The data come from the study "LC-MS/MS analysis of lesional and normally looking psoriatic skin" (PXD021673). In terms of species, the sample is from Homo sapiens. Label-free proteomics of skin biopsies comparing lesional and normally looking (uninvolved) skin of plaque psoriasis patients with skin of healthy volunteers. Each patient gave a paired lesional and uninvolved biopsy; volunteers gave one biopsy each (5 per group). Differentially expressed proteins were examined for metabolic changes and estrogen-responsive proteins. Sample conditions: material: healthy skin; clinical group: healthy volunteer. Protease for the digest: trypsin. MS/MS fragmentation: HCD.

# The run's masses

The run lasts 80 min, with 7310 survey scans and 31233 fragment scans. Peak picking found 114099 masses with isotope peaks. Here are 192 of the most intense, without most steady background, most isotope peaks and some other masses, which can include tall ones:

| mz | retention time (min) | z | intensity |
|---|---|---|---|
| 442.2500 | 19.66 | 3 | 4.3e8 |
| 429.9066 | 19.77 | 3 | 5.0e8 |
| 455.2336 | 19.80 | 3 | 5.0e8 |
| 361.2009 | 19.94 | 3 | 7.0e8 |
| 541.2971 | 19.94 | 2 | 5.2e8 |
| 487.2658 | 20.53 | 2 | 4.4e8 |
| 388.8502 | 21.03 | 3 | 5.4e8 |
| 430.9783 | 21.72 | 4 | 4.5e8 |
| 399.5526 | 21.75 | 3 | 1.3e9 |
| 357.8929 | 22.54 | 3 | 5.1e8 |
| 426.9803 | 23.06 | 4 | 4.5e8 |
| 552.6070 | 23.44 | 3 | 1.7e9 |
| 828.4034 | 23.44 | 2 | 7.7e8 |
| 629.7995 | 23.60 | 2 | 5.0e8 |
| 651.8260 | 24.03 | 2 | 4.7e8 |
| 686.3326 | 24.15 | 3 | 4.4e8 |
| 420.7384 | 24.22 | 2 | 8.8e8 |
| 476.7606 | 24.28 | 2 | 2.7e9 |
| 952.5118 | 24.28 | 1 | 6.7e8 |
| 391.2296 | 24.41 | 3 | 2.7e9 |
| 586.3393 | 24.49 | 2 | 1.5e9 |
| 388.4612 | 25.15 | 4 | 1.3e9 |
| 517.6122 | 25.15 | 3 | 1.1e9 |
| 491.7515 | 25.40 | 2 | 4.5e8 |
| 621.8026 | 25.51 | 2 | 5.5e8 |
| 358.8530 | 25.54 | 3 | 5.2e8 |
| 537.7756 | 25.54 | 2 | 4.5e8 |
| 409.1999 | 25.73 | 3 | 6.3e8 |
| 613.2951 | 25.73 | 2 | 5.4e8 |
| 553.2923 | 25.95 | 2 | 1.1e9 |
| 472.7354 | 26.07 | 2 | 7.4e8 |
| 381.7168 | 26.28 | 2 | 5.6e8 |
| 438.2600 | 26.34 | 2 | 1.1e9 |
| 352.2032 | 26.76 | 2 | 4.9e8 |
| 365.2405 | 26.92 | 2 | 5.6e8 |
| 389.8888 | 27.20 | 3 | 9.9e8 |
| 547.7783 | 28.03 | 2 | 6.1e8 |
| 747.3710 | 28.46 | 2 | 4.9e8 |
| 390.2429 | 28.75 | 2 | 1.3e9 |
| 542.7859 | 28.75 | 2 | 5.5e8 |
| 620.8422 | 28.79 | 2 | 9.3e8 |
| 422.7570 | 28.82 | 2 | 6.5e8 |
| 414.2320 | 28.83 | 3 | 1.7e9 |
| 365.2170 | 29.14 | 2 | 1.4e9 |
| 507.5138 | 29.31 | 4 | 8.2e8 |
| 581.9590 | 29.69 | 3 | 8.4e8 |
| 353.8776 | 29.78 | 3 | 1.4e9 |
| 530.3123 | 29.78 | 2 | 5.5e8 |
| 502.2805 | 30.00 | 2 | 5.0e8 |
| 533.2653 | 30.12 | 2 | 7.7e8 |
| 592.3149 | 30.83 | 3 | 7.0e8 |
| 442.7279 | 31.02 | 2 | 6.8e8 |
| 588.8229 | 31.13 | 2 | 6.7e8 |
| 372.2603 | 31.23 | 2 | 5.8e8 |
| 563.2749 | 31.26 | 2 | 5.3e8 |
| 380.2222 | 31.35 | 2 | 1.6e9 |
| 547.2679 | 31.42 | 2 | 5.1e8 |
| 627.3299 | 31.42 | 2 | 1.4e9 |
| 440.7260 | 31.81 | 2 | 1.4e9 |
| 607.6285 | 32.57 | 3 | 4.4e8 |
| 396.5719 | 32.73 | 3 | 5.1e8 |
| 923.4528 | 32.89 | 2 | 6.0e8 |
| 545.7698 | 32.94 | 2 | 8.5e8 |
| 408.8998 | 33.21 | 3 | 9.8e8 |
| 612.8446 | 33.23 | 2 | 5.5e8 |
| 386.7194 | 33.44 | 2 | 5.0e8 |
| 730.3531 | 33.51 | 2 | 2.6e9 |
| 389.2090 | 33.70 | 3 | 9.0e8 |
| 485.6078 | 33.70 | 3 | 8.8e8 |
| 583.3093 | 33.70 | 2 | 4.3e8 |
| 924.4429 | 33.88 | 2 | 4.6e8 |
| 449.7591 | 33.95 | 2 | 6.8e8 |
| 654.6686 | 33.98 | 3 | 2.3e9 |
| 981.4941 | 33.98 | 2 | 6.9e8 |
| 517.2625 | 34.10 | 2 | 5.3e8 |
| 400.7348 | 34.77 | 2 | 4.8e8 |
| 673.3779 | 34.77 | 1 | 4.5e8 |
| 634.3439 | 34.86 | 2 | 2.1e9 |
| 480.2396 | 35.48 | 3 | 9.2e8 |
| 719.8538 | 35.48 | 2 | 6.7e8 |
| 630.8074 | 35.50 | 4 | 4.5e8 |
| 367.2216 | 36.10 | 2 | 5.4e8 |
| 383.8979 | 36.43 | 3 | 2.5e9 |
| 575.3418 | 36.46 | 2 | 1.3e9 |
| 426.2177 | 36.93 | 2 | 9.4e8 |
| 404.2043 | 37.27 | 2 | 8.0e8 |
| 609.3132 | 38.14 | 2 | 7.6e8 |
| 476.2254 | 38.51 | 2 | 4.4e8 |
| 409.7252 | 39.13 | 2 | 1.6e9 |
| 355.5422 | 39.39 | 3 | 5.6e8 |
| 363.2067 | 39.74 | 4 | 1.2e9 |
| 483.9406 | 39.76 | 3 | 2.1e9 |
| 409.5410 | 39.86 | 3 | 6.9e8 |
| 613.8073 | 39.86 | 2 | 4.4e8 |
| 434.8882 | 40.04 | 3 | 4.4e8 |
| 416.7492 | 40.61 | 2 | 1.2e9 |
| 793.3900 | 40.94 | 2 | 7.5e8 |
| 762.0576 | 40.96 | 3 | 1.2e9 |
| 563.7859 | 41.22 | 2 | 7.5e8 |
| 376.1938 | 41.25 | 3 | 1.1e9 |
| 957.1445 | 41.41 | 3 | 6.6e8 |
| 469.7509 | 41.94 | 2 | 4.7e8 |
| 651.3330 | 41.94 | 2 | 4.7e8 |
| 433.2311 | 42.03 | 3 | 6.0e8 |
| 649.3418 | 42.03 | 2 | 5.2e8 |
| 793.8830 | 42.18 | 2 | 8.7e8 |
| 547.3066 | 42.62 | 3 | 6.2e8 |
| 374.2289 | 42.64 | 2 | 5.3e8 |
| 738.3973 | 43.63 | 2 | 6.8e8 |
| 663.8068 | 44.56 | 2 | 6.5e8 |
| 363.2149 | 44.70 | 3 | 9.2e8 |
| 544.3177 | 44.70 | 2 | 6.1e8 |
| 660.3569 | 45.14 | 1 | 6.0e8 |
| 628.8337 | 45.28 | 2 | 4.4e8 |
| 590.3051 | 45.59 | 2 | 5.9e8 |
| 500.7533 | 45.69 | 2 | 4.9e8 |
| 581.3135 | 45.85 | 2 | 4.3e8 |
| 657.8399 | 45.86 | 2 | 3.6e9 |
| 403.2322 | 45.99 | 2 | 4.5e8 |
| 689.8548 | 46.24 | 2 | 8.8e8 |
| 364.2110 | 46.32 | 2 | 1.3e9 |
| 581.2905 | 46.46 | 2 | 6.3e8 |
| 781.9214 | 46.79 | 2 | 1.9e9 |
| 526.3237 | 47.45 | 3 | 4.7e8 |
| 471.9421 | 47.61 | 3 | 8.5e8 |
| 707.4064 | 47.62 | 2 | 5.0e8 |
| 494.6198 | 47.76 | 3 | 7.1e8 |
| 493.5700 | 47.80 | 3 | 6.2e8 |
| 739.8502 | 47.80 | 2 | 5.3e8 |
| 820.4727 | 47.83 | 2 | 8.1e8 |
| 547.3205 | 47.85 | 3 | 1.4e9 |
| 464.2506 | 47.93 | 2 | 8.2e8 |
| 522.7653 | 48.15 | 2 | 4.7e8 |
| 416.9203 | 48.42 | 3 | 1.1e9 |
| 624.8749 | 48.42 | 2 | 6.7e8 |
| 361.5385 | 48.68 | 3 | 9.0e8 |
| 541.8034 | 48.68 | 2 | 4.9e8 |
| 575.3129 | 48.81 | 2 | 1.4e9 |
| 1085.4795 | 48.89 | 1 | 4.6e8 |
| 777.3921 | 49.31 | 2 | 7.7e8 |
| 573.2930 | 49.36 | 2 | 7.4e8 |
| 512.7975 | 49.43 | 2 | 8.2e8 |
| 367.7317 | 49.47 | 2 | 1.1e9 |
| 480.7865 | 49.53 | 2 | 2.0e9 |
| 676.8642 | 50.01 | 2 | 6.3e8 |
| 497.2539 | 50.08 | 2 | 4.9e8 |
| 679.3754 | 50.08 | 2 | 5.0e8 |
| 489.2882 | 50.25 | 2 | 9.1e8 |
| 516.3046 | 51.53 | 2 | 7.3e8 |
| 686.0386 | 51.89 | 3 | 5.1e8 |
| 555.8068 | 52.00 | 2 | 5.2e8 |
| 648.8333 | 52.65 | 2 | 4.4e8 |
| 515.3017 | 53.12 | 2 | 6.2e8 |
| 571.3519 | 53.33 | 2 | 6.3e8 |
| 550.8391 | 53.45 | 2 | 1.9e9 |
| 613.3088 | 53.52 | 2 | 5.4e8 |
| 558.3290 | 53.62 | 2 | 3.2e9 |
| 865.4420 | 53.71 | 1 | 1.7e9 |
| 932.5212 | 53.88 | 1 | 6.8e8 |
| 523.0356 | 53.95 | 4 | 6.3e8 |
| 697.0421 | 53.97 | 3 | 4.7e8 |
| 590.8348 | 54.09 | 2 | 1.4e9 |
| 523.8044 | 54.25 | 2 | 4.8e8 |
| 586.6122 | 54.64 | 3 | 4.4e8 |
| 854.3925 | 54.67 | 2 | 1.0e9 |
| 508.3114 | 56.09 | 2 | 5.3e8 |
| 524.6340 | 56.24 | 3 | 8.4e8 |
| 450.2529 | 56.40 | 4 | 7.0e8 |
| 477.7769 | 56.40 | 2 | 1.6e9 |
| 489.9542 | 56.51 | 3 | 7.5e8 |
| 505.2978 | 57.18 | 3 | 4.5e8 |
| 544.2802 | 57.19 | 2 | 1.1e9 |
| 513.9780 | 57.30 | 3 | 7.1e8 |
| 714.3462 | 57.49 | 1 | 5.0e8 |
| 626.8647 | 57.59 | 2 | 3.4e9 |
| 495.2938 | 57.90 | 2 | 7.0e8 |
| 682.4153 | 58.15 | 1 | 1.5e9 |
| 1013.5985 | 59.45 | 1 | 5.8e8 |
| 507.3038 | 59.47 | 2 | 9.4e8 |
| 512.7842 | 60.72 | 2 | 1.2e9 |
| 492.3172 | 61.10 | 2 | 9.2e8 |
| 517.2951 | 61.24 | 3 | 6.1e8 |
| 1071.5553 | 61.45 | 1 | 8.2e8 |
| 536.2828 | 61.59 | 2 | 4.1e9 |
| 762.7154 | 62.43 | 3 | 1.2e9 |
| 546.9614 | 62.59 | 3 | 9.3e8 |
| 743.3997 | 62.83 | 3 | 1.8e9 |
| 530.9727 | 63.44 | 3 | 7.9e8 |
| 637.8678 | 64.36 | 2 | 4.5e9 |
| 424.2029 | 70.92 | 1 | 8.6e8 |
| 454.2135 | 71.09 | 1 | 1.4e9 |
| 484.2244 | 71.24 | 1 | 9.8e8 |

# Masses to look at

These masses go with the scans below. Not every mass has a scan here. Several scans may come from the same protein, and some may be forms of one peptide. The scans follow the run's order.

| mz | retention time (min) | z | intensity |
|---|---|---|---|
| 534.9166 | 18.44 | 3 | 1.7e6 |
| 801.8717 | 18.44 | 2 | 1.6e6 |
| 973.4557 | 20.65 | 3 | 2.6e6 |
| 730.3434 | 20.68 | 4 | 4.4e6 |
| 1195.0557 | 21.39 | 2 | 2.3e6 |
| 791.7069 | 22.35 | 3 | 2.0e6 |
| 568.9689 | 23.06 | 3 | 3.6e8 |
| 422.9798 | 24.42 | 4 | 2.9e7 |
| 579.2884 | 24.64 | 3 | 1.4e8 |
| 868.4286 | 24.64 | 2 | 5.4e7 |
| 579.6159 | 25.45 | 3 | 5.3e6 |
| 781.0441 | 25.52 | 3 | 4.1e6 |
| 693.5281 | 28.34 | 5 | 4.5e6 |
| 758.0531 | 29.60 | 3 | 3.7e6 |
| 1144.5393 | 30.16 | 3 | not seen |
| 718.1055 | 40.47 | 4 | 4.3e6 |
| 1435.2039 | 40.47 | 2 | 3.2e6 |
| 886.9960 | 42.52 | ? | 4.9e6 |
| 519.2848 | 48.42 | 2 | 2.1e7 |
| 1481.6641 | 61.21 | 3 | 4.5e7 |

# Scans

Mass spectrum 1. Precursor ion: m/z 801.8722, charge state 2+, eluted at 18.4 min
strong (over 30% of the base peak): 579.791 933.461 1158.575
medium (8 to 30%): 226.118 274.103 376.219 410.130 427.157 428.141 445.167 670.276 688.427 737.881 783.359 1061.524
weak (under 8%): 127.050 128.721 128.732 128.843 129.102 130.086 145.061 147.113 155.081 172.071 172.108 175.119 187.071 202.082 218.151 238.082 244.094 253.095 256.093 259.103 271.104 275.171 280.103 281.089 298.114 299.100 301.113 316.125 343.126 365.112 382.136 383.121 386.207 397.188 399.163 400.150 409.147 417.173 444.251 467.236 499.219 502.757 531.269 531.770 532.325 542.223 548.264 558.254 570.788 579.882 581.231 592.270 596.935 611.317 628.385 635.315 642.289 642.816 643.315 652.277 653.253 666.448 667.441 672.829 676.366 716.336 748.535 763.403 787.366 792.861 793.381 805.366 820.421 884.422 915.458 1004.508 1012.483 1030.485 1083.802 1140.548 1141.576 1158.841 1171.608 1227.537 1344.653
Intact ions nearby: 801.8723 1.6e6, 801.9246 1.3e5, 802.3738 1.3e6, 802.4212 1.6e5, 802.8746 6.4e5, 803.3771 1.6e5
Peak identities: y1 at 147.113 | y2 at 218.151 | y3 at 275.171 | y4 at 376.219 | y6 at 548.264 | y7 at 676.366 | y8 at 763.403 | y9 at 820.421 | y10 at 933.461 | y10(2+) at 467.236 | y11 at 1004.508 | y11(2+) at 502.757 | y12 at 1061.524 | y12(2+) at 531.269 | y13 at 1158.575 | y13(2+) at 579.791 | y15 at 1344.653 | y15(2+) at 672.829 | y16(2+) at 716.336 | b2 at 172.071 | b3 at 259.103 | b4 at 316.125 | b5 at 445.167 | b6 at 542.223 | b8 at 670.276 | b14 at 1227.537 | y1-18 at 129.102 | y1-17 at 130.086 | y10-18 at 915.458 | y13-18 at 1140.548 | y13-18(2+) at 570.788 | y14-18(2+) at 635.315 | b4-18 at 298.114 | b4-17 at 299.100 | b5-18 at 427.157 | b5-17 at 428.141 | b7-18 at 581.231 | b8-18 at 652.277 | b8-17 at 653.253 | a5 at 417.173 | precursor-18(2+) at 792.861 | int. SG-18 at 127.050 | int. SG at 145.061 | int. PG at 155.081 | int. GE at 187.071 | int. NS at 202.082 | int. PGA at 226.118 | int. SGE-18 at 256.093 | int. SGE at 274.103 | int. P(ox)GSKGD at 558.254 | y12(2+) M+1 at 531.770
What it could be:
* GNSGEPGAP(ox)GSKGDTGAK (confidence 0.90)

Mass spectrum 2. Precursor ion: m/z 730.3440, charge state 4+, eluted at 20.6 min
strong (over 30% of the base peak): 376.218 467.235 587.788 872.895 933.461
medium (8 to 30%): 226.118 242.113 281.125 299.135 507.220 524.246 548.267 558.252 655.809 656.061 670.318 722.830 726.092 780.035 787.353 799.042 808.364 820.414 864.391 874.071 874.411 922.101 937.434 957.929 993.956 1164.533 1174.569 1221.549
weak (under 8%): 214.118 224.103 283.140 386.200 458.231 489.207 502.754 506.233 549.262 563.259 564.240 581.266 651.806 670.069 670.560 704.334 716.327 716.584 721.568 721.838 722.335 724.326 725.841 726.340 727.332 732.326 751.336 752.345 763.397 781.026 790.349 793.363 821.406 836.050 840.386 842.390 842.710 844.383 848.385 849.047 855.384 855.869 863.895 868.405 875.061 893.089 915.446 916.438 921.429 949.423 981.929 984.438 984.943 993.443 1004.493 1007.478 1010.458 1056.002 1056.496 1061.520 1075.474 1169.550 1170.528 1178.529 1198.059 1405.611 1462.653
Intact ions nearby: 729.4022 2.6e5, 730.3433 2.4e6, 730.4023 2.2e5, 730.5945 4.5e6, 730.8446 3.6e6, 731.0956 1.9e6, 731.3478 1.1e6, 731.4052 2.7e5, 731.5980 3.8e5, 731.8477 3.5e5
Compared with scan 1, this peptide measures about 1315.62 Da heavier. Shared peaks include scan 1's y6, y8, y9, y10, y10(2+), y11, y11(2+) and y12.
Peak identities: y4 at 376.218 | y6 at 548.267 | y8 at 763.397 | y9 at 820.414 | y10 at 933.461 | y10(2+) at 467.235 | y11 at 1004.493 | y11(2+) at 502.754 | y12 at 1061.520 | y13 at 1174.569 | y13(2+) at 587.788 | y22(2+) at 1007.478 | y23(2+) at 1056.002 | y23(3+) at 704.334 | y26(2+) at 1169.550 | y26(3+) at 780.035 | y27(2+) at 1198.059 | y27(3+) at 799.042 | y29(3+) at 874.071 | y30(3+) at 893.089 | y30(4+) at 670.069 | y31(3+) at 922.101 | b3 at 242.113 | b4 at 299.135 | b6 at 524.246 | b7 at 581.266 | b9 at 751.336 | b10 at 808.364 | b13 at 1075.474 | b20(2+) at 872.895 | b22(2+) at 957.929 | b23(2+) at 993.443 | b29(3+) at 848.385 | y10-18 at 915.446 | y10-17 at 916.438 | y10-18(2+) at 458.231 | b3-18 at 224.103 | b4-18 at 281.125 | b6-18 at 506.233 | b6-17 at 507.220 | b7-18 at 563.259 | b7-17 at 564.240 | b10-18 at 790.349 | b16-18(2+) at 670.318 | b20-18(2+) at 863.895 | b20-17(2+) at 864.391 | b22-17(2+) at 949.423 | b23-18(2+) at 984.438 | b23-17(2+) at 984.943 | a3 at 214.118 | precursor-18(4+) at 725.841 | precursor-17(4+) at 726.092 | int. PQ at 226.118 | int. GPQ at 283.140 | int. P(ox)GSK at 386.200 | int. P(ox)GSKGD at 558.252 | precursor-17(4+) M+1 at 726.340 | y29(3+) M+1 at 874.411 | y23(2+) M+1 at 1056.496
What it could be:
* GPSGPQGP(ox)GGPP(ox)GPKGNSGEP(ox)GAP(ox)GSKGDTGAK (confidence 0.70)

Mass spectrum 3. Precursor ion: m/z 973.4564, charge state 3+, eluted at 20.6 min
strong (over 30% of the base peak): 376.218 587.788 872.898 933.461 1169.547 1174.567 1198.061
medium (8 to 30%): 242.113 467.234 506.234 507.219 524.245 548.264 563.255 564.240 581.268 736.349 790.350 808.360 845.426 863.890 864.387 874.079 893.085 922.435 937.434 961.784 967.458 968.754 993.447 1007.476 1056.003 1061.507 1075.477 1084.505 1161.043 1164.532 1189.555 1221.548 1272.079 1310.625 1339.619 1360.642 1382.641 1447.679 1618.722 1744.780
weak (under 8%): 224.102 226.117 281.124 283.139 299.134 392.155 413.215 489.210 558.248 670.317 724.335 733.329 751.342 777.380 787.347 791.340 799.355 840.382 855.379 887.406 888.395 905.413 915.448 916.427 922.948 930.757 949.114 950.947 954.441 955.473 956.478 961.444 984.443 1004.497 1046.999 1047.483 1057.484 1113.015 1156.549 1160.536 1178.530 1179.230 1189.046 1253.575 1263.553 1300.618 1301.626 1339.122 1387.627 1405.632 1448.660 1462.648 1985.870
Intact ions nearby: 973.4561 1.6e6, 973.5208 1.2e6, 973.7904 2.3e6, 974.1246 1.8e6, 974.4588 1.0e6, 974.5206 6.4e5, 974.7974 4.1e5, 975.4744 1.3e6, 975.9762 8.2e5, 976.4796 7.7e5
Relative to scan 1, the neutral mass is about 1315.62 Da heavier. The peaks in common include that scan's y4, y6, y10, y10(2+), y11 and y12. Moved by the same mass: that scan's b8 to 1985.870 (b23 here).
Peak identities: y4 at 376.218 | y6 at 548.264 | y10 at 933.461 | y10(2+) at 467.234 | y11 at 1004.497 | y12 at 1061.507 | y13 at 1174.567 | y13(2+) at 587.788 | y15 at 1360.642 | y16 at 1447.679 | y16(2+) at 724.335 | y18 at 1618.722 | y20(2+) at 922.435 | y21(2+) at 950.947 | y22(2+) at 1007.476 | y23(2+) at 1056.003 | y24(2+) at 1084.505 | y25(2+) at 1113.015 | y26(2+) at 1169.547 | y27(2+) at 1198.061 | y29(2+) at 1310.625 | y30(2+) at 1339.122 | y30(3+) at 893.085 | y31(2+) at 1382.641 | y32(3+) at 954.441 | b3 at 242.113 | b4 at 299.134 | b6 at 524.245 | b7 at 581.268 | b9 at 751.342 | b10 at 808.360 | b11 at 905.413 | b13 at 1075.477 | b15 at 1300.618 | b17(2+) at 736.349 | b20 at 1744.780 | b20(2+) at 872.898 | b23 at 1985.870 | b23(2+) at 993.447 | b29(2+) at 1272.079 | y10-18 at 915.448 | y10-17 at 916.427 | y13-18 at 1156.549 | y23-18(2+) at 1046.999 | y23-17(2+) at 1047.483 | y26-18(2+) at 1160.536 | y26-17(2+) at 1161.043 | y27-18(2+) at 1189.046 | y27-17(2+) at 1189.555 | y28-17(2+) at 1253.575 | y29-18(2+) at 1301.626 | b3-18 at 224.102 | b4-18 at 281.124 | b6-18 at 506.234 | b6-17 at 507.219 | b7-18 at 563.255 | b7-17 at 564.240 | b9-18 at 733.329 | b10-18 at 790.350 | b10-17 at 791.340 | b11-18 at 887.406 | b11-17 at 888.395 | b13-18 at 1057.484 | b16-18 at 1339.619 | b16-18(2+) at 670.317 | b20-18(2+) at 863.890 | b20-17(2+) at 864.387 | b23-18(2+) at 984.443 | b29-17(2+) at 1263.553 | precursor-18(3+) at 967.458 | int. PQ at 226.117 | int. GPQ at 283.139 | int. P(ox)GSKGD at 558.248
What it could be:
* GPSGPQGP(ox)GGPP(ox)GPKGNSGEP(ox)GAP(ox)GSKGDTGAK (confidence 0.75)

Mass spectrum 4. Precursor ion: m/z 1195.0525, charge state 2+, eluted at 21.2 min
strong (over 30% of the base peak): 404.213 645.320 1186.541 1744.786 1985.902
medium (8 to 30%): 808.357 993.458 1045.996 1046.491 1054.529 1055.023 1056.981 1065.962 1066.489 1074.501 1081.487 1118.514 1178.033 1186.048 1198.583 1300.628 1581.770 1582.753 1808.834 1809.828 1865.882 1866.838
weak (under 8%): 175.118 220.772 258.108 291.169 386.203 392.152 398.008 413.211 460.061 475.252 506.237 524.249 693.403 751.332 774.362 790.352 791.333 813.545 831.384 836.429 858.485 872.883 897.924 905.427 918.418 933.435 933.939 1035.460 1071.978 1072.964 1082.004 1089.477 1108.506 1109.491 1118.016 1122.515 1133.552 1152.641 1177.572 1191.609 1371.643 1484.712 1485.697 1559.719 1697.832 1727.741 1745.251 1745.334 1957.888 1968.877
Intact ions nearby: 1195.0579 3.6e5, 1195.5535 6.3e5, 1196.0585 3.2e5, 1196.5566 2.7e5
Peak identities: y3 at 291.169 | y4 at 404.213 | y5 at 475.252 | y7 at 645.320 | y8 at 774.362 | y9 at 831.384 | y10 at 918.418 | y12 at 1089.477 | y15 at 1371.643 | y16 at 1484.712 | y17 at 1581.770 | y20 at 1808.834 | y21 at 1865.882 | y21(2+) at 933.435 | y23(2+) at 1045.996 | y24(2+) at 1074.501 | y25(2+) at 1118.016 | b6 at 524.249 | b9 at 751.332 | b10 at 808.357 | b11 at 905.427 | b15 at 1300.628 | b20 at 1744.786 | b20(2+) at 872.883 | b23 at 1985.902 | b23(2+) at 993.458 | y4-18 at 386.203 | y25-17(2+) at 1109.491 | b6-18 at 506.237 | b10-18 at 790.352 | b10-17 at 791.333 | b20-17 at 1727.741 | b23-17 at 1968.877 | a23 at 1957.888 | precursor-18(2+) at 1186.048 | precursor-17(2+) at 1186.541 | int. P(ox)GS at 258.108 | y21(2+) M+1 at 933.939 | y23(2+) M+1 at 1046.491 | y25(2+) M+1 at 1118.514 | y20 M+1 at 1809.828
What it could be:
* GPSGPQGP(ox)GGPP(ox)GPKGNSGEP(ox)GAP(ox)GSK (confidence 0.70)

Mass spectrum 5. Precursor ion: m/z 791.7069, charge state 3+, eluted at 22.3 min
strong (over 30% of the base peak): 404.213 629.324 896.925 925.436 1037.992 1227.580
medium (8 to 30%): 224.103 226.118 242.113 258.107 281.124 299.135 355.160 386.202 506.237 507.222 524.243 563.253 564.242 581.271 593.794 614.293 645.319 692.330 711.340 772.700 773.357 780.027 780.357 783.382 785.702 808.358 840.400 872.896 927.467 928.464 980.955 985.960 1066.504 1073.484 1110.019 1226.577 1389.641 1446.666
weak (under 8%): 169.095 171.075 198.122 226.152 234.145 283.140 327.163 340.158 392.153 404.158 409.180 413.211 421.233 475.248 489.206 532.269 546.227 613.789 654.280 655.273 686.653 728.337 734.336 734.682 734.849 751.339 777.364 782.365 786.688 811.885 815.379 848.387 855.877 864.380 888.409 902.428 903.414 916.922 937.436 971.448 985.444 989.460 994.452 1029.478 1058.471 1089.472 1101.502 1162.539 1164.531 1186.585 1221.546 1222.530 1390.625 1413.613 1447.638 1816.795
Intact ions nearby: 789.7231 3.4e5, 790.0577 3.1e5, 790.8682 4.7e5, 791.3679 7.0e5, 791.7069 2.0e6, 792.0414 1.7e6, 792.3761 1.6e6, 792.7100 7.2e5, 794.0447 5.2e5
Peak identities: y2 at 234.145 | y4 at 404.213 | y5 at 475.248 | y6 at 532.269 | y7 at 629.324 | y9 at 815.379 | y10 at 902.428 | y12 at 1073.484 | y16(2+) at 734.849 | y17(2+) at 783.382 | y18(2+) at 811.885 | y19(2+) at 840.400 | y20(2+) at 896.925 | y21(2+) at 925.436 | y22(2+) at 989.460 | y23(2+) at 1037.992 | y24(2+) at 1066.504 | y24(3+) at 711.340 | y25(2+) at 1110.019 | y26(3+) at 772.700 | b3 at 242.113 | b4 at 299.135 | b6 at 524.243 | b7 at 581.271 | b9 at 751.339 | b10 at 808.358 | b20(2+) at 872.896 | b23(2+) at 985.444 | y4-18 at 386.202 | y20-17(2+) at 888.409 | y21-17(2+) at 916.922 | y22-17(2+) at 980.955 | y23-17(2+) at 1029.478 | y25-17(2+) at 1101.502 | b3-18 at 224.103 | b4-18 at 281.124 | b6-18 at 506.237 | b6-17 at 507.222 | b7-18 at 563.253 | b7-17 at 564.242 | b20-17(2+) at 864.380 | a10 at 780.357 | precursor-18(3+) at 785.702 | int. GP(ox) at 171.075 | int. PQ-28 at 198.122 | int. PQ at 226.118 | int. PK at 226.152 | int. P(ox)GS at 258.107 | int. GPQ at 283.140 | int. GPQG at 340.158 | int. EPGA at 355.160
What it could be:
* GPSGPQGP(ox)GGPP(ox)GPKGNSGEPGAP(ox)GSK (confidence 0.70)

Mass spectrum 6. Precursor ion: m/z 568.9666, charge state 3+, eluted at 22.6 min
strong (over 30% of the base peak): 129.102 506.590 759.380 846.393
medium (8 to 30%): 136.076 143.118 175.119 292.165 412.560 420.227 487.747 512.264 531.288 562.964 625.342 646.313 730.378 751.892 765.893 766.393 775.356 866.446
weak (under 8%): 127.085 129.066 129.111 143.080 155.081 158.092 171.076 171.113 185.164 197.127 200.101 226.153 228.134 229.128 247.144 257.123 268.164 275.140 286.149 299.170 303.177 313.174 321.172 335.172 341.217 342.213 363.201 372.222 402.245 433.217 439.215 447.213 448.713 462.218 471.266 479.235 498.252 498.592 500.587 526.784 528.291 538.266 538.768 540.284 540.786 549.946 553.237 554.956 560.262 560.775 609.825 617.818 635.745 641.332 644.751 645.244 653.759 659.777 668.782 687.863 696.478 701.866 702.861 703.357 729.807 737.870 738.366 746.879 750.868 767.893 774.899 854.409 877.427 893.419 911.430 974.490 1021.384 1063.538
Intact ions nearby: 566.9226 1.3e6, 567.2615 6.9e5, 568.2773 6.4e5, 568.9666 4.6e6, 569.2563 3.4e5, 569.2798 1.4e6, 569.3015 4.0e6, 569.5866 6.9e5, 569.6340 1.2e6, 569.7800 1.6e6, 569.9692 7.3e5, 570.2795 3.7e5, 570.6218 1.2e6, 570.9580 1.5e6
Peak identities: y1 at 175.119 | y3 at 303.177 | y5 at 471.266 | y6 at 528.291 | y7 at 625.342 | y7(2+) at 313.174 | y10 at 866.446 | y12(2+) at 540.284 | y16(2+) at 767.893 | y16(3+) at 512.264 | b2 at 171.113 | b8(2+) at 420.227 | b11(2+) at 540.786 | b13(2+) at 617.818 | b15(2+) at 701.866 | b16(2+) at 730.378 | b17(2+) at 765.893 | y1-17 at 158.092 | y2-17 at 229.128 | y3-17 at 286.149 | y13-17(2+) at 609.825 | y15-17(2+) at 702.861 | y16-17(2+) at 759.380 | b11-17 at 1063.538 | a2 at 143.118 | precursor-18(3+) at 562.964 | int. AGA at 200.101 | y15-17(2+) M+1 at 703.357 | b17(2+) M+1 at 766.393
What it could be:
* GLP(ox)GERGRP(ox)GAPGPAGAR (confidence 0.55)

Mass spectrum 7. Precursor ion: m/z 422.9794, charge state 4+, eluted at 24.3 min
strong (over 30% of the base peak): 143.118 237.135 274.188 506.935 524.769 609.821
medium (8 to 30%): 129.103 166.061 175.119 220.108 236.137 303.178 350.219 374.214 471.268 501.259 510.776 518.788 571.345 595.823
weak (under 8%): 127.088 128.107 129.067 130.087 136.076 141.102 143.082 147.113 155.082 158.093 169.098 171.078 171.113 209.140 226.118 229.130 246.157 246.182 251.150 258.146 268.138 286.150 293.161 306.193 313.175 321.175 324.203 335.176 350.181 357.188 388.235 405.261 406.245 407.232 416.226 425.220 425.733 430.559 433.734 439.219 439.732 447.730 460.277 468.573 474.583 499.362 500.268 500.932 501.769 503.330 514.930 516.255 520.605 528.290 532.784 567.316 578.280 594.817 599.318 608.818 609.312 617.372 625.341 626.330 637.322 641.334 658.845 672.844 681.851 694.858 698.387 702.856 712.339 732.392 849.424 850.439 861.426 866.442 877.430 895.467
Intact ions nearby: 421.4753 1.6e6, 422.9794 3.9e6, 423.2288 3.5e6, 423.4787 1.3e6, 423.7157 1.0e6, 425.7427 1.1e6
Peak identities: y1 at 175.119 | y2 at 246.157 | y3 at 303.178 | y4 at 374.214 | y5 at 471.268 | y5(2+) at 236.137 | y6 at 528.290 | y7 at 625.341 | y7(2+) at 313.175 | y10 at 866.442 | y15(3+) at 474.583 | y16(3+) at 506.935 | b2 at 171.113 | b11(2+) at 532.784 | b13(2+) at 609.821 | y1-17 at 158.093 | y2-17 at 229.130 | y3-17 at 286.150 | y4-17 at 357.188 | y10-17 at 849.424 | y15-17(2+) at 702.856 | a2 at 143.118 | int. PG-28 at 127.088 | int. GA at 129.067 | int. AP-28 at 141.102 | int. P(ox)G-28 at 143.082 | int. PG at 155.082 | int. AP at 169.098 | int. P(ox)G at 171.078 | int. GAP at 226.118
What it could be:
* GLPGERGRP(ox)GAPGPAGAR (confidence 0.40)
* GLP(ox)GERGRPGAPGPAGAR (confidence 0.30)

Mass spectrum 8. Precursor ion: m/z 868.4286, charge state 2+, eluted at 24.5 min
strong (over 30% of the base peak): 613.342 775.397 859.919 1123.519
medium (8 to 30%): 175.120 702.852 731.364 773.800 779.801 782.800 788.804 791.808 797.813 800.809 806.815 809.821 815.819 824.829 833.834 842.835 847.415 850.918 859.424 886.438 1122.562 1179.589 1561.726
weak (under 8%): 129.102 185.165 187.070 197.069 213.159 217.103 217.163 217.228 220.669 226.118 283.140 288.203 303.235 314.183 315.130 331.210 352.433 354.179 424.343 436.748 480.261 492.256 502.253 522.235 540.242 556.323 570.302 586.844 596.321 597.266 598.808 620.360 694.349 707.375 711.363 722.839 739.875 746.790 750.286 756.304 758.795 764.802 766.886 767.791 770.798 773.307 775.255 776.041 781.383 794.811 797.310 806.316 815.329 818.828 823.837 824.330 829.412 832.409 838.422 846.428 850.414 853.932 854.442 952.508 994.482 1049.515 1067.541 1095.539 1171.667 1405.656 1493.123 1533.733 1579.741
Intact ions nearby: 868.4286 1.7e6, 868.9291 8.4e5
Peak identities: y1 at 175.120 | y3 at 331.210 | y5 at 556.323 | y6 at 613.342 | y8 at 829.412 | y9 at 886.438 | y11(2+) at 570.302 | y12(2+) at 598.808 | y14(2+) at 711.363 | y15(2+) at 739.875 | y16(2+) at 775.397 | b2 at 187.070 | b4 at 315.130 | b6 at 540.242 | b7 at 597.266 | b9 at 850.414 | b11 at 994.482 | b12 at 1123.519 | b15 at 1405.656 | b17 at 1561.726 | b17(2+) at 781.383 | y3-17 at 314.183 | y6-17 at 596.321 | y11-17 at 1122.562 | y12-17 at 1179.589 | y14-17(2+) at 702.852 | y15-17(2+) at 731.364 | y16-17(2+) at 766.886 | b6-18 at 522.235 | b9-18 at 832.409 | b16-18(2+) at 722.839 | a17 at 1533.733 | precursor-18(2+) at 859.424 | precursor-17(2+) at 859.919 | int. PQ at 226.118 | int. GPQ at 283.140 | int. AGPQ at 354.179
What it could be:
* GEAGPQGPRGSEGPQGVR (confidence 0.99)

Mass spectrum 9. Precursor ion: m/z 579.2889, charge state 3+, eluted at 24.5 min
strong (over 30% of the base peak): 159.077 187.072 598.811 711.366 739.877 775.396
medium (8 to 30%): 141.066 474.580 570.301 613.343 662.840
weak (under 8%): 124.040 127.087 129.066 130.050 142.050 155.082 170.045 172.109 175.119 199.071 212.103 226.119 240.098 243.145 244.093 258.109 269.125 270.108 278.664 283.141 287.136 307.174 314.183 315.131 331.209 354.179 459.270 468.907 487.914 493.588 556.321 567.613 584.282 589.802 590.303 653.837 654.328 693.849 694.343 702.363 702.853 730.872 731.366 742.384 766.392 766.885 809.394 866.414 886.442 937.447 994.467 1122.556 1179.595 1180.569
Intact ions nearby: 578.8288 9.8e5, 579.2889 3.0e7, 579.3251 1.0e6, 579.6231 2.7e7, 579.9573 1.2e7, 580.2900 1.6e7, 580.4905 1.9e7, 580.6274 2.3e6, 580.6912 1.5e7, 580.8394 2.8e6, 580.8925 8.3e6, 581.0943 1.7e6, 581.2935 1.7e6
The same neutral mass as scan 8, in a different charge state and at about the same time. Recurring here: that scan's y5, y6, y9, y11(2+), y12(2+), y14(2+), y15(2+) and y16(2+).
Peak identities: y1 at 175.119 | y3 at 331.209 | y4 at 459.270 | y5 at 556.321 | y5(2+) at 278.664 | y6 at 613.343 | y6(2+) at 307.174 | y7 at 742.384 | y9 at 886.442 | y11(2+) at 570.301 | y12(2+) at 598.811 | y13(2+) at 662.840 | y14(2+) at 711.366 | y15(2+) at 739.877 | y15(3+) at 493.588 | y16(2+) at 775.396 | b2 at 187.072 | b3 at 258.109 | b4 at 315.131 | b11 at 994.467 | y3-17 at 314.183 | y12-17 at 1179.595 | y12-18(2+) at 589.802 | y12-17(2+) at 590.303 | y13-18(2+) at 653.837 | y13-17(2+) at 654.328 | y14-18(2+) at 702.363 | y14-17(2+) at 702.853 | y15-18(2+) at 730.872 | y15-17(2+) at 731.366 | y16-18(2+) at 766.392 | y16-17(2+) at 766.885 | b3-18 at 240.098 | a2 at 159.077 | a4 at 287.136 | int. GP-28 at 127.087 | int. AG at 129.066 | int. GP at 155.082 | int. PQ at 226.119 | int. GPQ at 283.141 | int. AGPQ at 354.179 | int. PRGSEG at 584.282
What it could be:
* GEAGPQGPRGSEGPQGVR (confidence 0.99)

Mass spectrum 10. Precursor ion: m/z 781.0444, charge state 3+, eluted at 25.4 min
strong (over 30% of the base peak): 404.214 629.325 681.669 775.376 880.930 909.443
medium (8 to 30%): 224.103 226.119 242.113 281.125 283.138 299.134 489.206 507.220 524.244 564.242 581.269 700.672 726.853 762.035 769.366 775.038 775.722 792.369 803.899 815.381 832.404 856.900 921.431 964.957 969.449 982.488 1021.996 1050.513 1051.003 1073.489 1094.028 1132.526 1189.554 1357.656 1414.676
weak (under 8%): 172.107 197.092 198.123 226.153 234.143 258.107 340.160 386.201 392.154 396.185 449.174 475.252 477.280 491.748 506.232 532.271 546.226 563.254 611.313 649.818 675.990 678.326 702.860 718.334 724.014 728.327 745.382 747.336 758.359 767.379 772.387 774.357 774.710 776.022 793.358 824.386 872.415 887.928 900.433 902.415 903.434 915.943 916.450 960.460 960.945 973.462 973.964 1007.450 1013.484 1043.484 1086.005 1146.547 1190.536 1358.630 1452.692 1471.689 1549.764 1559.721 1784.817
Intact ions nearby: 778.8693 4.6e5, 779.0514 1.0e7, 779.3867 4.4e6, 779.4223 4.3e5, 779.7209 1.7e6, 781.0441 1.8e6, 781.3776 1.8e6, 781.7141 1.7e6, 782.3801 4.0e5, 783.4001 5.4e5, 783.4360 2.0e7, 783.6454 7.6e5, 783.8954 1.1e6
Peak identities: y2 at 234.143 | y4 at 404.214 | y5 at 475.252 | y6 at 532.271 | y7 at 629.325 | y8 at 758.359 | y9 at 815.381 | y10 at 902.415 | y12 at 1073.489 | y14(2+) at 649.818 | y16 at 1452.692 | y16(2+) at 726.853 | y17 at 1549.764 | y17(2+) at 775.376 | y18(2+) at 803.899 | y19(2+) at 832.404 | y20(2+) at 880.930 | y21(2+) at 909.443 | y22(2+) at 973.462 | y23(2+) at 1021.996 | y24(2+) at 1050.513 | y24(3+) at 700.672 | y25(2+) at 1094.028 | y26(3+) at 762.035 | b3 at 242.113 | b4 at 299.134 | b5 at 396.185 | b6 at 524.244 | b7 at 581.269 | b8 at 678.326 | b10 at 792.369 | b13 at 1043.484 | b20(2+) at 856.900 | b23(2+) at 969.449 | y4-18 at 386.201 | y7-18 at 611.313 | y16-17(2+) at 718.334 | y20-17(2+) at 872.415 | y21-18(2+) at 900.433 | y22-17(2+) at 964.957 | y23-17(2+) at 1013.484 | b3-18 at 224.103 | b4-18 at 281.125 | b6-18 at 506.232 | b6-17 at 507.220 | b7-18 at 563.254 | b7-17 at 564.242 | b10-18 at 774.357 | b23-18(2+) at 960.460 | b23-17(2+) at 960.945 | precursor-18(3+) at 775.038 | int. PQ-28 at 198.123 | int. PQ at 226.119 | int. PK at 226.153 | int. P(ox)GS at 258.107 | int. GPQ at 283.138 | int. GPQG at 340.160 | int. PPGPK at 477.280 | y22(2+) M+1 at 973.964
What it could be:
* GPSGPQGPGGPPGPKGNSGEPGAP(ox)GSK (confidence 0.75)

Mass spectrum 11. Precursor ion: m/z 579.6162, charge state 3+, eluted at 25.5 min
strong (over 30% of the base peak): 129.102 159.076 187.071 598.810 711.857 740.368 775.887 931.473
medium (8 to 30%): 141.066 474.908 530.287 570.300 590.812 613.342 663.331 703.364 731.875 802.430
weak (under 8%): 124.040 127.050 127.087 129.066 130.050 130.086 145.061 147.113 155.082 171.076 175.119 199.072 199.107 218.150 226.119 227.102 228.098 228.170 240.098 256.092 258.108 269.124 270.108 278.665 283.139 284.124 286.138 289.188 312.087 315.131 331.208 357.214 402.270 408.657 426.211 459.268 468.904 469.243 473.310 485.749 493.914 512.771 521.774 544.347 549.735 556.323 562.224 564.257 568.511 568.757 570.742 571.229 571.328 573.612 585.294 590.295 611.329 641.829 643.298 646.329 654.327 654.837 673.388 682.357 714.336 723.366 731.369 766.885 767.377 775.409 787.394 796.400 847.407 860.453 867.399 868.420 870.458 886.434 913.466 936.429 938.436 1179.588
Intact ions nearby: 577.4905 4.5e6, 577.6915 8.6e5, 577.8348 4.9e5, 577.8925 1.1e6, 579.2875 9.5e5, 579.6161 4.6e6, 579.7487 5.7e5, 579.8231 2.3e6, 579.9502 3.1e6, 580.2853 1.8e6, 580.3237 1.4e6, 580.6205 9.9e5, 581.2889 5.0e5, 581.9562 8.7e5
Relative to scan 9, this peptide measures about 0.98 Da heavier. Shared peaks include scan 9's y3, y4, y5, y5(2+), y6, y9, y11(2+) and y12(2+). Shifted by that mass, divided by the ion's charge: that scan's y13(2+) to 663.331, y14(2+) to 711.857, y15(2+) to 740.368, y15(3+) to 493.914, y16(2+) to 775.887.
Peak identities: y1 at 175.119 | y3 at 331.208 | y4 at 459.268 | y5 at 556.323 | y5(2+) at 278.665 | y6 at 613.342 | y9 at 886.434 | y10(2+) at 521.774 | y11(2+) at 570.300 | y12(2+) at 598.810 | y13(2+) at 663.331 | y14(2+) at 711.857 | y15(2+) at 740.368 | y15(3+) at 493.914 | y16(2+) at 775.887 | b2 at 187.071 | b3 at 258.108 | b4 at 315.131 | y9-18 at 868.420 | y10-18(2+) at 512.771 | y12-17 at 1179.588 | y12-17(2+) at 590.295 | y13-18(2+) at 654.327 | y15-18(2+) at 731.369 | y16-18(2+) at 766.885 | y16-17(2+) at 767.377 | b3-18 at 240.098 | a2 at 159.076 | precursor-18(3+) at 573.612 | int. GS-18 at 127.050 | int. GP-28 at 127.087 | int. AG at 129.066 | int. GS at 145.061 | int. GP at 155.082 | int. PQ(deam)-28 at 199.107 | int. PQ at 226.119 | int. PQ(deam) at 227.102 | int. GPQ at 283.139 | int. GPQ(deam) at 284.124
What it could be:
* GEAGPQ(deam)GPRGSEGPQGVR (confidence 0.99)

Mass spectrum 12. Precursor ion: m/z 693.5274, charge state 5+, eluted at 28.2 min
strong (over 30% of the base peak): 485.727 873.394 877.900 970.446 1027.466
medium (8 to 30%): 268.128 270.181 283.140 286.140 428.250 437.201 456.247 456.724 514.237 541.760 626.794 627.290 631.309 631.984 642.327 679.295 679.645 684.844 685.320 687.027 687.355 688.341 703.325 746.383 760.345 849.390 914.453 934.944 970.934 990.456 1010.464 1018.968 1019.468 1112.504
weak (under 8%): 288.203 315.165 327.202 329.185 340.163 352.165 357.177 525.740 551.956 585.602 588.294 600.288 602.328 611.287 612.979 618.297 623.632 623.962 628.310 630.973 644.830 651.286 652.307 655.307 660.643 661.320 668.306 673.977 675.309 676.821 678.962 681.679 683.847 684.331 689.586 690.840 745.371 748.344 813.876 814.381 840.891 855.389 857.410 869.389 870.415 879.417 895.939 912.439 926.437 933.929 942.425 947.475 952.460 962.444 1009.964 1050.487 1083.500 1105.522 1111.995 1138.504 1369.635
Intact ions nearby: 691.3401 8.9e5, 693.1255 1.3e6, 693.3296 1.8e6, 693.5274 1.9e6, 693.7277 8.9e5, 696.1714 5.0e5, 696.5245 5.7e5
Peak identities: y7 at 703.325 | y7(2+) at 352.165 | y8 at 760.345 | y9 at 873.394 | y9(2+) at 437.201 | y10 at 970.446 | y10(2+) at 485.727 | y11 at 1027.466 | y11(2+) at 514.237 | b13 at 1112.504 | b21(2+) at 942.425 | b22(2+) at 970.934 | y3-18 at 315.165 | y9-18 at 855.389 | y12-17 at 1138.504 | int. GPP(ox) at 268.128 | int. QGP at 283.140
What it could be:
* GNSGEP(ox)GAPGSKGDTGAKGEP(ox)GP(ox)VGVQGPP(ox)GP(ox)AGEEGK (confidence 0.10)
* GNSGEPGAP(ox)GSKGDTGAKGEP(ox)GP(ox)VGVQGPP(ox)GP(ox)AGEEGK (confidence 0.10)
* GNSGEP(ox)GAP(ox)GSKGDTGAKGEP(ox)GPVGVQGPP(ox)GP(ox)AGEEGK (confidence 0.10)
* GNSGEP(ox)GAP(ox)GSKGDTGAKGEPGP(ox)VGVQGPP(ox)GP(ox)AGEEGK (confidence 0.05)

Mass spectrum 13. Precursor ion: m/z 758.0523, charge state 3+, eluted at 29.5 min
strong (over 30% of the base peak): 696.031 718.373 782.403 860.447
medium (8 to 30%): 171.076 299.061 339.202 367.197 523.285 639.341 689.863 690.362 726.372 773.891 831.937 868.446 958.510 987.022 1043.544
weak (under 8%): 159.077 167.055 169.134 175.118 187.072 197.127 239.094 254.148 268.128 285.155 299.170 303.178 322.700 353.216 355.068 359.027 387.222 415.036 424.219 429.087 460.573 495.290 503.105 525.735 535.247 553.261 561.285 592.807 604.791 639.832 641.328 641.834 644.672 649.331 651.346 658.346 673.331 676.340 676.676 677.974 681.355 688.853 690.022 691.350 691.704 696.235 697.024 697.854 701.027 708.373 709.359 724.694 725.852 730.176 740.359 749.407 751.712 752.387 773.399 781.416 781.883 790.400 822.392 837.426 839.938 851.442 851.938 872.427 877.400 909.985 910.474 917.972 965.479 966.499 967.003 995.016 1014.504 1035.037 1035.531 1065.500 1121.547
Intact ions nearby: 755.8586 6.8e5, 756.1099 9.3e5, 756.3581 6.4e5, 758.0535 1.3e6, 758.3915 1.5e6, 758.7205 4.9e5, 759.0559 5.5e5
Peak identities: y1 at 175.118 | y3 at 303.178 | y6(2+) at 322.700 | y7(2+) at 387.222 | y12(2+) at 592.807 | y13(2+) at 641.328 | y14(2+) at 689.863 | y15(2+) at 718.373 | y16(2+) at 782.403 | y17(2+) at 831.937 | y18(2+) at 860.447 | y19(2+) at 909.985 | y20(2+) at 958.510 | y21(2+) at 987.022 | y21(3+) at 658.346 | y22(2+) at 1043.544 | y22(3+) at 696.031 | b2 at 187.072 | b6 at 553.261 | b8 at 709.359 | y14-17(2+) at 681.355 | y16-18(2+) at 773.399 | y16-17(2+) at 773.891 | y18-18(2+) at 851.442 | y18-17(2+) at 851.938 | y22-17(2+) at 1035.037 | b6-18 at 535.247 | b8-18 at 691.350 | b10-17 at 877.400 | a2 at 159.077 | precursor-17(3+) at 752.387 | int. PV-28 at 169.134 | int. P(ox)G at 171.076 | int. PV at 197.127 | int. GPV at 254.148 | int. P(ox)GP at 268.128 | int. GVQ at 285.155 | int. PVGV at 353.216 | int. P(ox)GPV at 367.197 | int. P(ox)GPVG at 424.219 | int. P(ox)GPVGV at 523.285 | y13(2+) M+1 at 641.834 | y14(2+) M+1 at 690.362 | y22-17(2+) M+1 at 1035.531
What it could be:
* GEP(ox)GPVGVQGPPGPAGEEGKRGAR (confidence 0.70)

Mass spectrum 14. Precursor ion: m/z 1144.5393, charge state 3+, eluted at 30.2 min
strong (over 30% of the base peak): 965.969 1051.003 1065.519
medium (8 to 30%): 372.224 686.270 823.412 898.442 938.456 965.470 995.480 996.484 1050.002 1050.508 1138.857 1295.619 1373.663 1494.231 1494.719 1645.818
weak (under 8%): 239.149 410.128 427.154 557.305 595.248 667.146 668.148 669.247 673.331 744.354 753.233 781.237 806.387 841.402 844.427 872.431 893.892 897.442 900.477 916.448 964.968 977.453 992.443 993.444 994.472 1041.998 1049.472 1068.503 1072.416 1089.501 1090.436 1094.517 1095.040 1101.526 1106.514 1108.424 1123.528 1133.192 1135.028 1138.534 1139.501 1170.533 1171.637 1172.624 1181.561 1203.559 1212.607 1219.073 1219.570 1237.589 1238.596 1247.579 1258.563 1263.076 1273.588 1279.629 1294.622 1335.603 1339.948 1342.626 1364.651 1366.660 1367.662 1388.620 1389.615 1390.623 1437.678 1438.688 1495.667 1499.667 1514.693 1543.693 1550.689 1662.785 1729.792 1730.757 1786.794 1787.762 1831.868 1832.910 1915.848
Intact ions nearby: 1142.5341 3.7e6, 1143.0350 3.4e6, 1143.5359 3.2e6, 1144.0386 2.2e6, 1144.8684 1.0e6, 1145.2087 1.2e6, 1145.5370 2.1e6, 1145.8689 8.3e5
Peak identities: -
What it could be: unknown

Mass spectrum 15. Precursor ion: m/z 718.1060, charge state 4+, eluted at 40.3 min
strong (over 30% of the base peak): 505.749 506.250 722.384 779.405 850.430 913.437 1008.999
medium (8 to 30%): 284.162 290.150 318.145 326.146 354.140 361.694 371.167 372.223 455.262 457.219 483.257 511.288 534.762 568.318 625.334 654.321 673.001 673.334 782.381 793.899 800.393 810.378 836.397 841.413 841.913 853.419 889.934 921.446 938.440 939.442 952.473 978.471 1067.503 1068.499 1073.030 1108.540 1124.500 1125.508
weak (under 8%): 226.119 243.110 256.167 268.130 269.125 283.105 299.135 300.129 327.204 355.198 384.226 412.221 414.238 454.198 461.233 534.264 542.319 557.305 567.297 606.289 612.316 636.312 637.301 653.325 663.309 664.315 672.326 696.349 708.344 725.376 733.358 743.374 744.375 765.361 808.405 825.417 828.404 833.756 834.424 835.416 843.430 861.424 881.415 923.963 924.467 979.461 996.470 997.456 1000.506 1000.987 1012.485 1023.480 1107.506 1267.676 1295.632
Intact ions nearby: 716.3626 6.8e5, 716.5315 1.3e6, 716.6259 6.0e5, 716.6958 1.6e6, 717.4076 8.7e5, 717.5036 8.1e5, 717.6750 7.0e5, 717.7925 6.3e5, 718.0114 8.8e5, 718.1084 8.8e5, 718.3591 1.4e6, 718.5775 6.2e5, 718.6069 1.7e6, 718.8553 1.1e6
Peak identities: y4 at 414.238 | y5 at 511.288 | y6 at 568.318 | y7 at 625.334 | y8 at 722.384 | y8(2+) at 361.694 | y9 at 779.405 | y18(2+) at 793.899 | y19(2+) at 850.430 | y19(3+) at 567.297 | y20(2+) at 923.963 | y21(2+) at 952.473 | y22(2+) at 1008.999 | y22(3+) at 673.001 | y24(2+) at 1073.030 | y25(2+) at 1108.540 | y28(3+) at 833.756 | b3 at 243.110 | b4 at 300.129 | b5 at 371.167 | b8 at 654.321 | b10 at 782.381 | b11 at 853.419 | b13 at 1023.480 | b20(2+) at 861.424 | y3-17 at 284.162 | y19-18(2+) at 841.413 | y19-17(2+) at 841.913 | b4-17 at 283.105 | b5-17 at 354.140 | b8-18 at 636.312 | b8-17 at 637.301 | b10-17 at 765.361 | b11-18 at 835.416 | b11-17 at 836.397 | a11 at 825.417 | int. PQ at 226.119 | int. GPP(ox) at 268.130 | int. GPGG at 269.125 | int. GAP(ox)G at 299.135 | int. P(ox)GF at 318.145 | int. AP(ox)GI at 355.198 | int. P(ox)GIAG at 412.221 | int. P(ox)GIAGA at 483.257 | y22(3+) M+1 at 673.334 | y20(2+) M+1 at 924.467
What it could be:
* GANGAP(ox)GIAGAP(ox)GFP(ox)GARGPSGPQGPGGPP(ox)GPK (confidence 0.65)

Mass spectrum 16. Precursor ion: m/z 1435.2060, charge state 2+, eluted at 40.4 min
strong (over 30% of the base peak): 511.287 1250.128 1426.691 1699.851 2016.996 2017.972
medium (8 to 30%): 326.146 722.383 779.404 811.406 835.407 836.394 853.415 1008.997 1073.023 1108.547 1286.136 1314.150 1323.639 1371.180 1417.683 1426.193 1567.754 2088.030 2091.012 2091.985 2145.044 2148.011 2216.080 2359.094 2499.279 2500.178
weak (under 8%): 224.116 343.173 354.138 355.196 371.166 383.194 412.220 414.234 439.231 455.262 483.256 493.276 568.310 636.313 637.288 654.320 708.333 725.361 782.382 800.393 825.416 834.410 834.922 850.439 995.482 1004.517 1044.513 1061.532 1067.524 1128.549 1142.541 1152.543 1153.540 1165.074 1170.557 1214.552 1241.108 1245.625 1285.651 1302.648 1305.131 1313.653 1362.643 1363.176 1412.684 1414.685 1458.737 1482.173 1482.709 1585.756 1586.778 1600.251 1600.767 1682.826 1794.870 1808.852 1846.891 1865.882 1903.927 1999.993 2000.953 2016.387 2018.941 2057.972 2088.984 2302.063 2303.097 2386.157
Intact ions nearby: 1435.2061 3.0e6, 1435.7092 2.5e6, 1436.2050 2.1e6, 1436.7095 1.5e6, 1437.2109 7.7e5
Peak identities: y4 at 414.234 | y5 at 511.287 | y6 at 568.310 | y8 at 722.383 | y9 at 779.404 | y11 at 1004.517 | y12 at 1061.532 | y14 at 1245.625 | y15 at 1302.648 | y16 at 1458.737 | y18 at 1586.778 | y19 at 1699.851 | y19(2+) at 850.439 | y20 at 1846.891 | y21 at 1903.927 | y22 at 2016.996 | y22(2+) at 1008.997 | y23 at 2088.030 | y23(2+) at 1044.513 | y24 at 2145.044 | y24(2+) at 1073.023 | y25 at 2216.080 | y25(2+) at 1108.547 | y26(2+) at 1165.074 | y27 at 2386.157 | y28 at 2499.279 | y28(2+) at 1250.128 | y29(2+) at 1285.651 | y30(2+) at 1314.150 | y31(2+) at 1371.180 | b5 at 371.166 | b8 at 654.320 | b9 at 725.361 | b10 at 782.382 | b11 at 853.415 | b14 at 1170.557 | b18 at 1567.754 | b21 at 1808.852 | b22 at 1865.882 | b24 at 2091.012 | b25 at 2148.011 | b27 at 2302.063 | b28 at 2359.094 | y19-17 at 1682.826 | y22-17 at 1999.993 | y28-18(2+) at 1241.108 | y31-17(2+) at 1362.643 | b5-17 at 354.138 | b8-18 at 636.313 | b8-17 at 637.288 | b9-17 at 708.333 | b11-18 at 835.407 | b11-17 at 836.394 | b14-18 at 1152.543 | b14-17 at 1153.540 | b27-18(2+) at 1142.541 | b31-17(2+) at 1305.131 | a5 at 343.173 | a11 at 825.416 | precursor-18(2+) at 1426.193 | precursor-17(2+) at 1426.691 | int. AP(ox)GI at 355.196 | int. P(ox)GIAG at 412.220 | int. P(ox)GIAGA at 483.256
What it could be:
* GANGAP(ox)GIAGAP(ox)GFP(ox)GARGPSGPQGPGGPP(ox)GPK (confidence 0.70)

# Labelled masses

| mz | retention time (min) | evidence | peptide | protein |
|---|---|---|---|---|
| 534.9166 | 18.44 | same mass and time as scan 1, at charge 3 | GNSGEPGAP(ox)GSKGDTGAK | COL1A1 |
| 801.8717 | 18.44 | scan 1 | GNSGEPGAP(ox)GSKGDTGAK | COL1A1 |
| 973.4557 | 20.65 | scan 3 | GPSGPQGP(ox)GGPP(ox)GPKGNSGEP(ox)GAP(ox)GSKGDTGAK (uncertain) | COL1A1, if the peptide is right |
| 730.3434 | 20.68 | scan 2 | GPSGPQGP(ox)GGPP(ox)GPKGNSGEP(ox)GAP(ox)GSKGDTGAK (uncertain) | COL1A1, if the peptide is right |
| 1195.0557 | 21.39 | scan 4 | GPSGPQGP(ox)GGPP(ox)GPKGNSGEP(ox)GAP(ox)GSK (uncertain) | COL1A1, if the peptide is right |
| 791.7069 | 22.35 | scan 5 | GPSGPQGP(ox)GGPP(ox)GPKGNSGEPGAP(ox)GSK (uncertain) | COL1A1, if the peptide is right |
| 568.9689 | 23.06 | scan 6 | GLP(ox)GERGRP(ox)GAPGPAGAR (uncertain) | COL1A1, if the peptide is right |
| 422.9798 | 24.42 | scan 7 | GLPGERGRP(ox)GAPGPAGAR (only a guess) | COL1A1, if the peptide is right |
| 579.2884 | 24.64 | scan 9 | GEAGPQGPRGSEGPQGVR | COL1A1 |
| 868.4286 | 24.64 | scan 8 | GEAGPQGPRGSEGPQGVR | COL1A1 |
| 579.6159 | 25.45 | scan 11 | GEAGPQ(deam)GPRGSEGPQGVR | COL1A1 |
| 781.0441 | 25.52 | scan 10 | GPSGPQGPGGPPGPKGNSGEPGAP(ox)GSK (uncertain) | COL1A1, if the peptide is right |
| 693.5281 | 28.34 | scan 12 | GNSGEP(ox)GAPGSKGDTGAKGEP(ox)GP(ox)VGVQGPP(ox)GP(ox)AGEEGK (only a guess) | COL1A1, if the peptide is right |
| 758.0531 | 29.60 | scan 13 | GEP(ox)GPVGVQGPPGPAGEEGKRGAR (uncertain) | COL1A1, if the peptide is right |
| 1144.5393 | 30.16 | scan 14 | no label | - |
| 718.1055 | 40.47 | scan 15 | GANGAP(ox)GIAGAP(ox)GFP(ox)GARGPSGPQGPGGPP(ox)GPK (uncertain) | COL1A1, if the peptide is right |
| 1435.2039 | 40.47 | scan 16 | GANGAP(ox)GIAGAP(ox)GFP(ox)GARGPSGPQGPGGPP(ox)GPK (uncertain) | COL1A1, if the peptide is right |
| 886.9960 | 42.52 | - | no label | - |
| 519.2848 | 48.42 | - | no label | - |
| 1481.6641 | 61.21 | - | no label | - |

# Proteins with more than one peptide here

- Scans 1, 8, 9 and 11: 2 peptides of Collagen alpha-1(I) chain (COL1A1, P02452). These scans cover residues 353-370 and 431-448 of its 1464 residues. Scans 2, 3, 4, 5, 6, 7, 10, 12, 13, 15 and 16 may belong here too.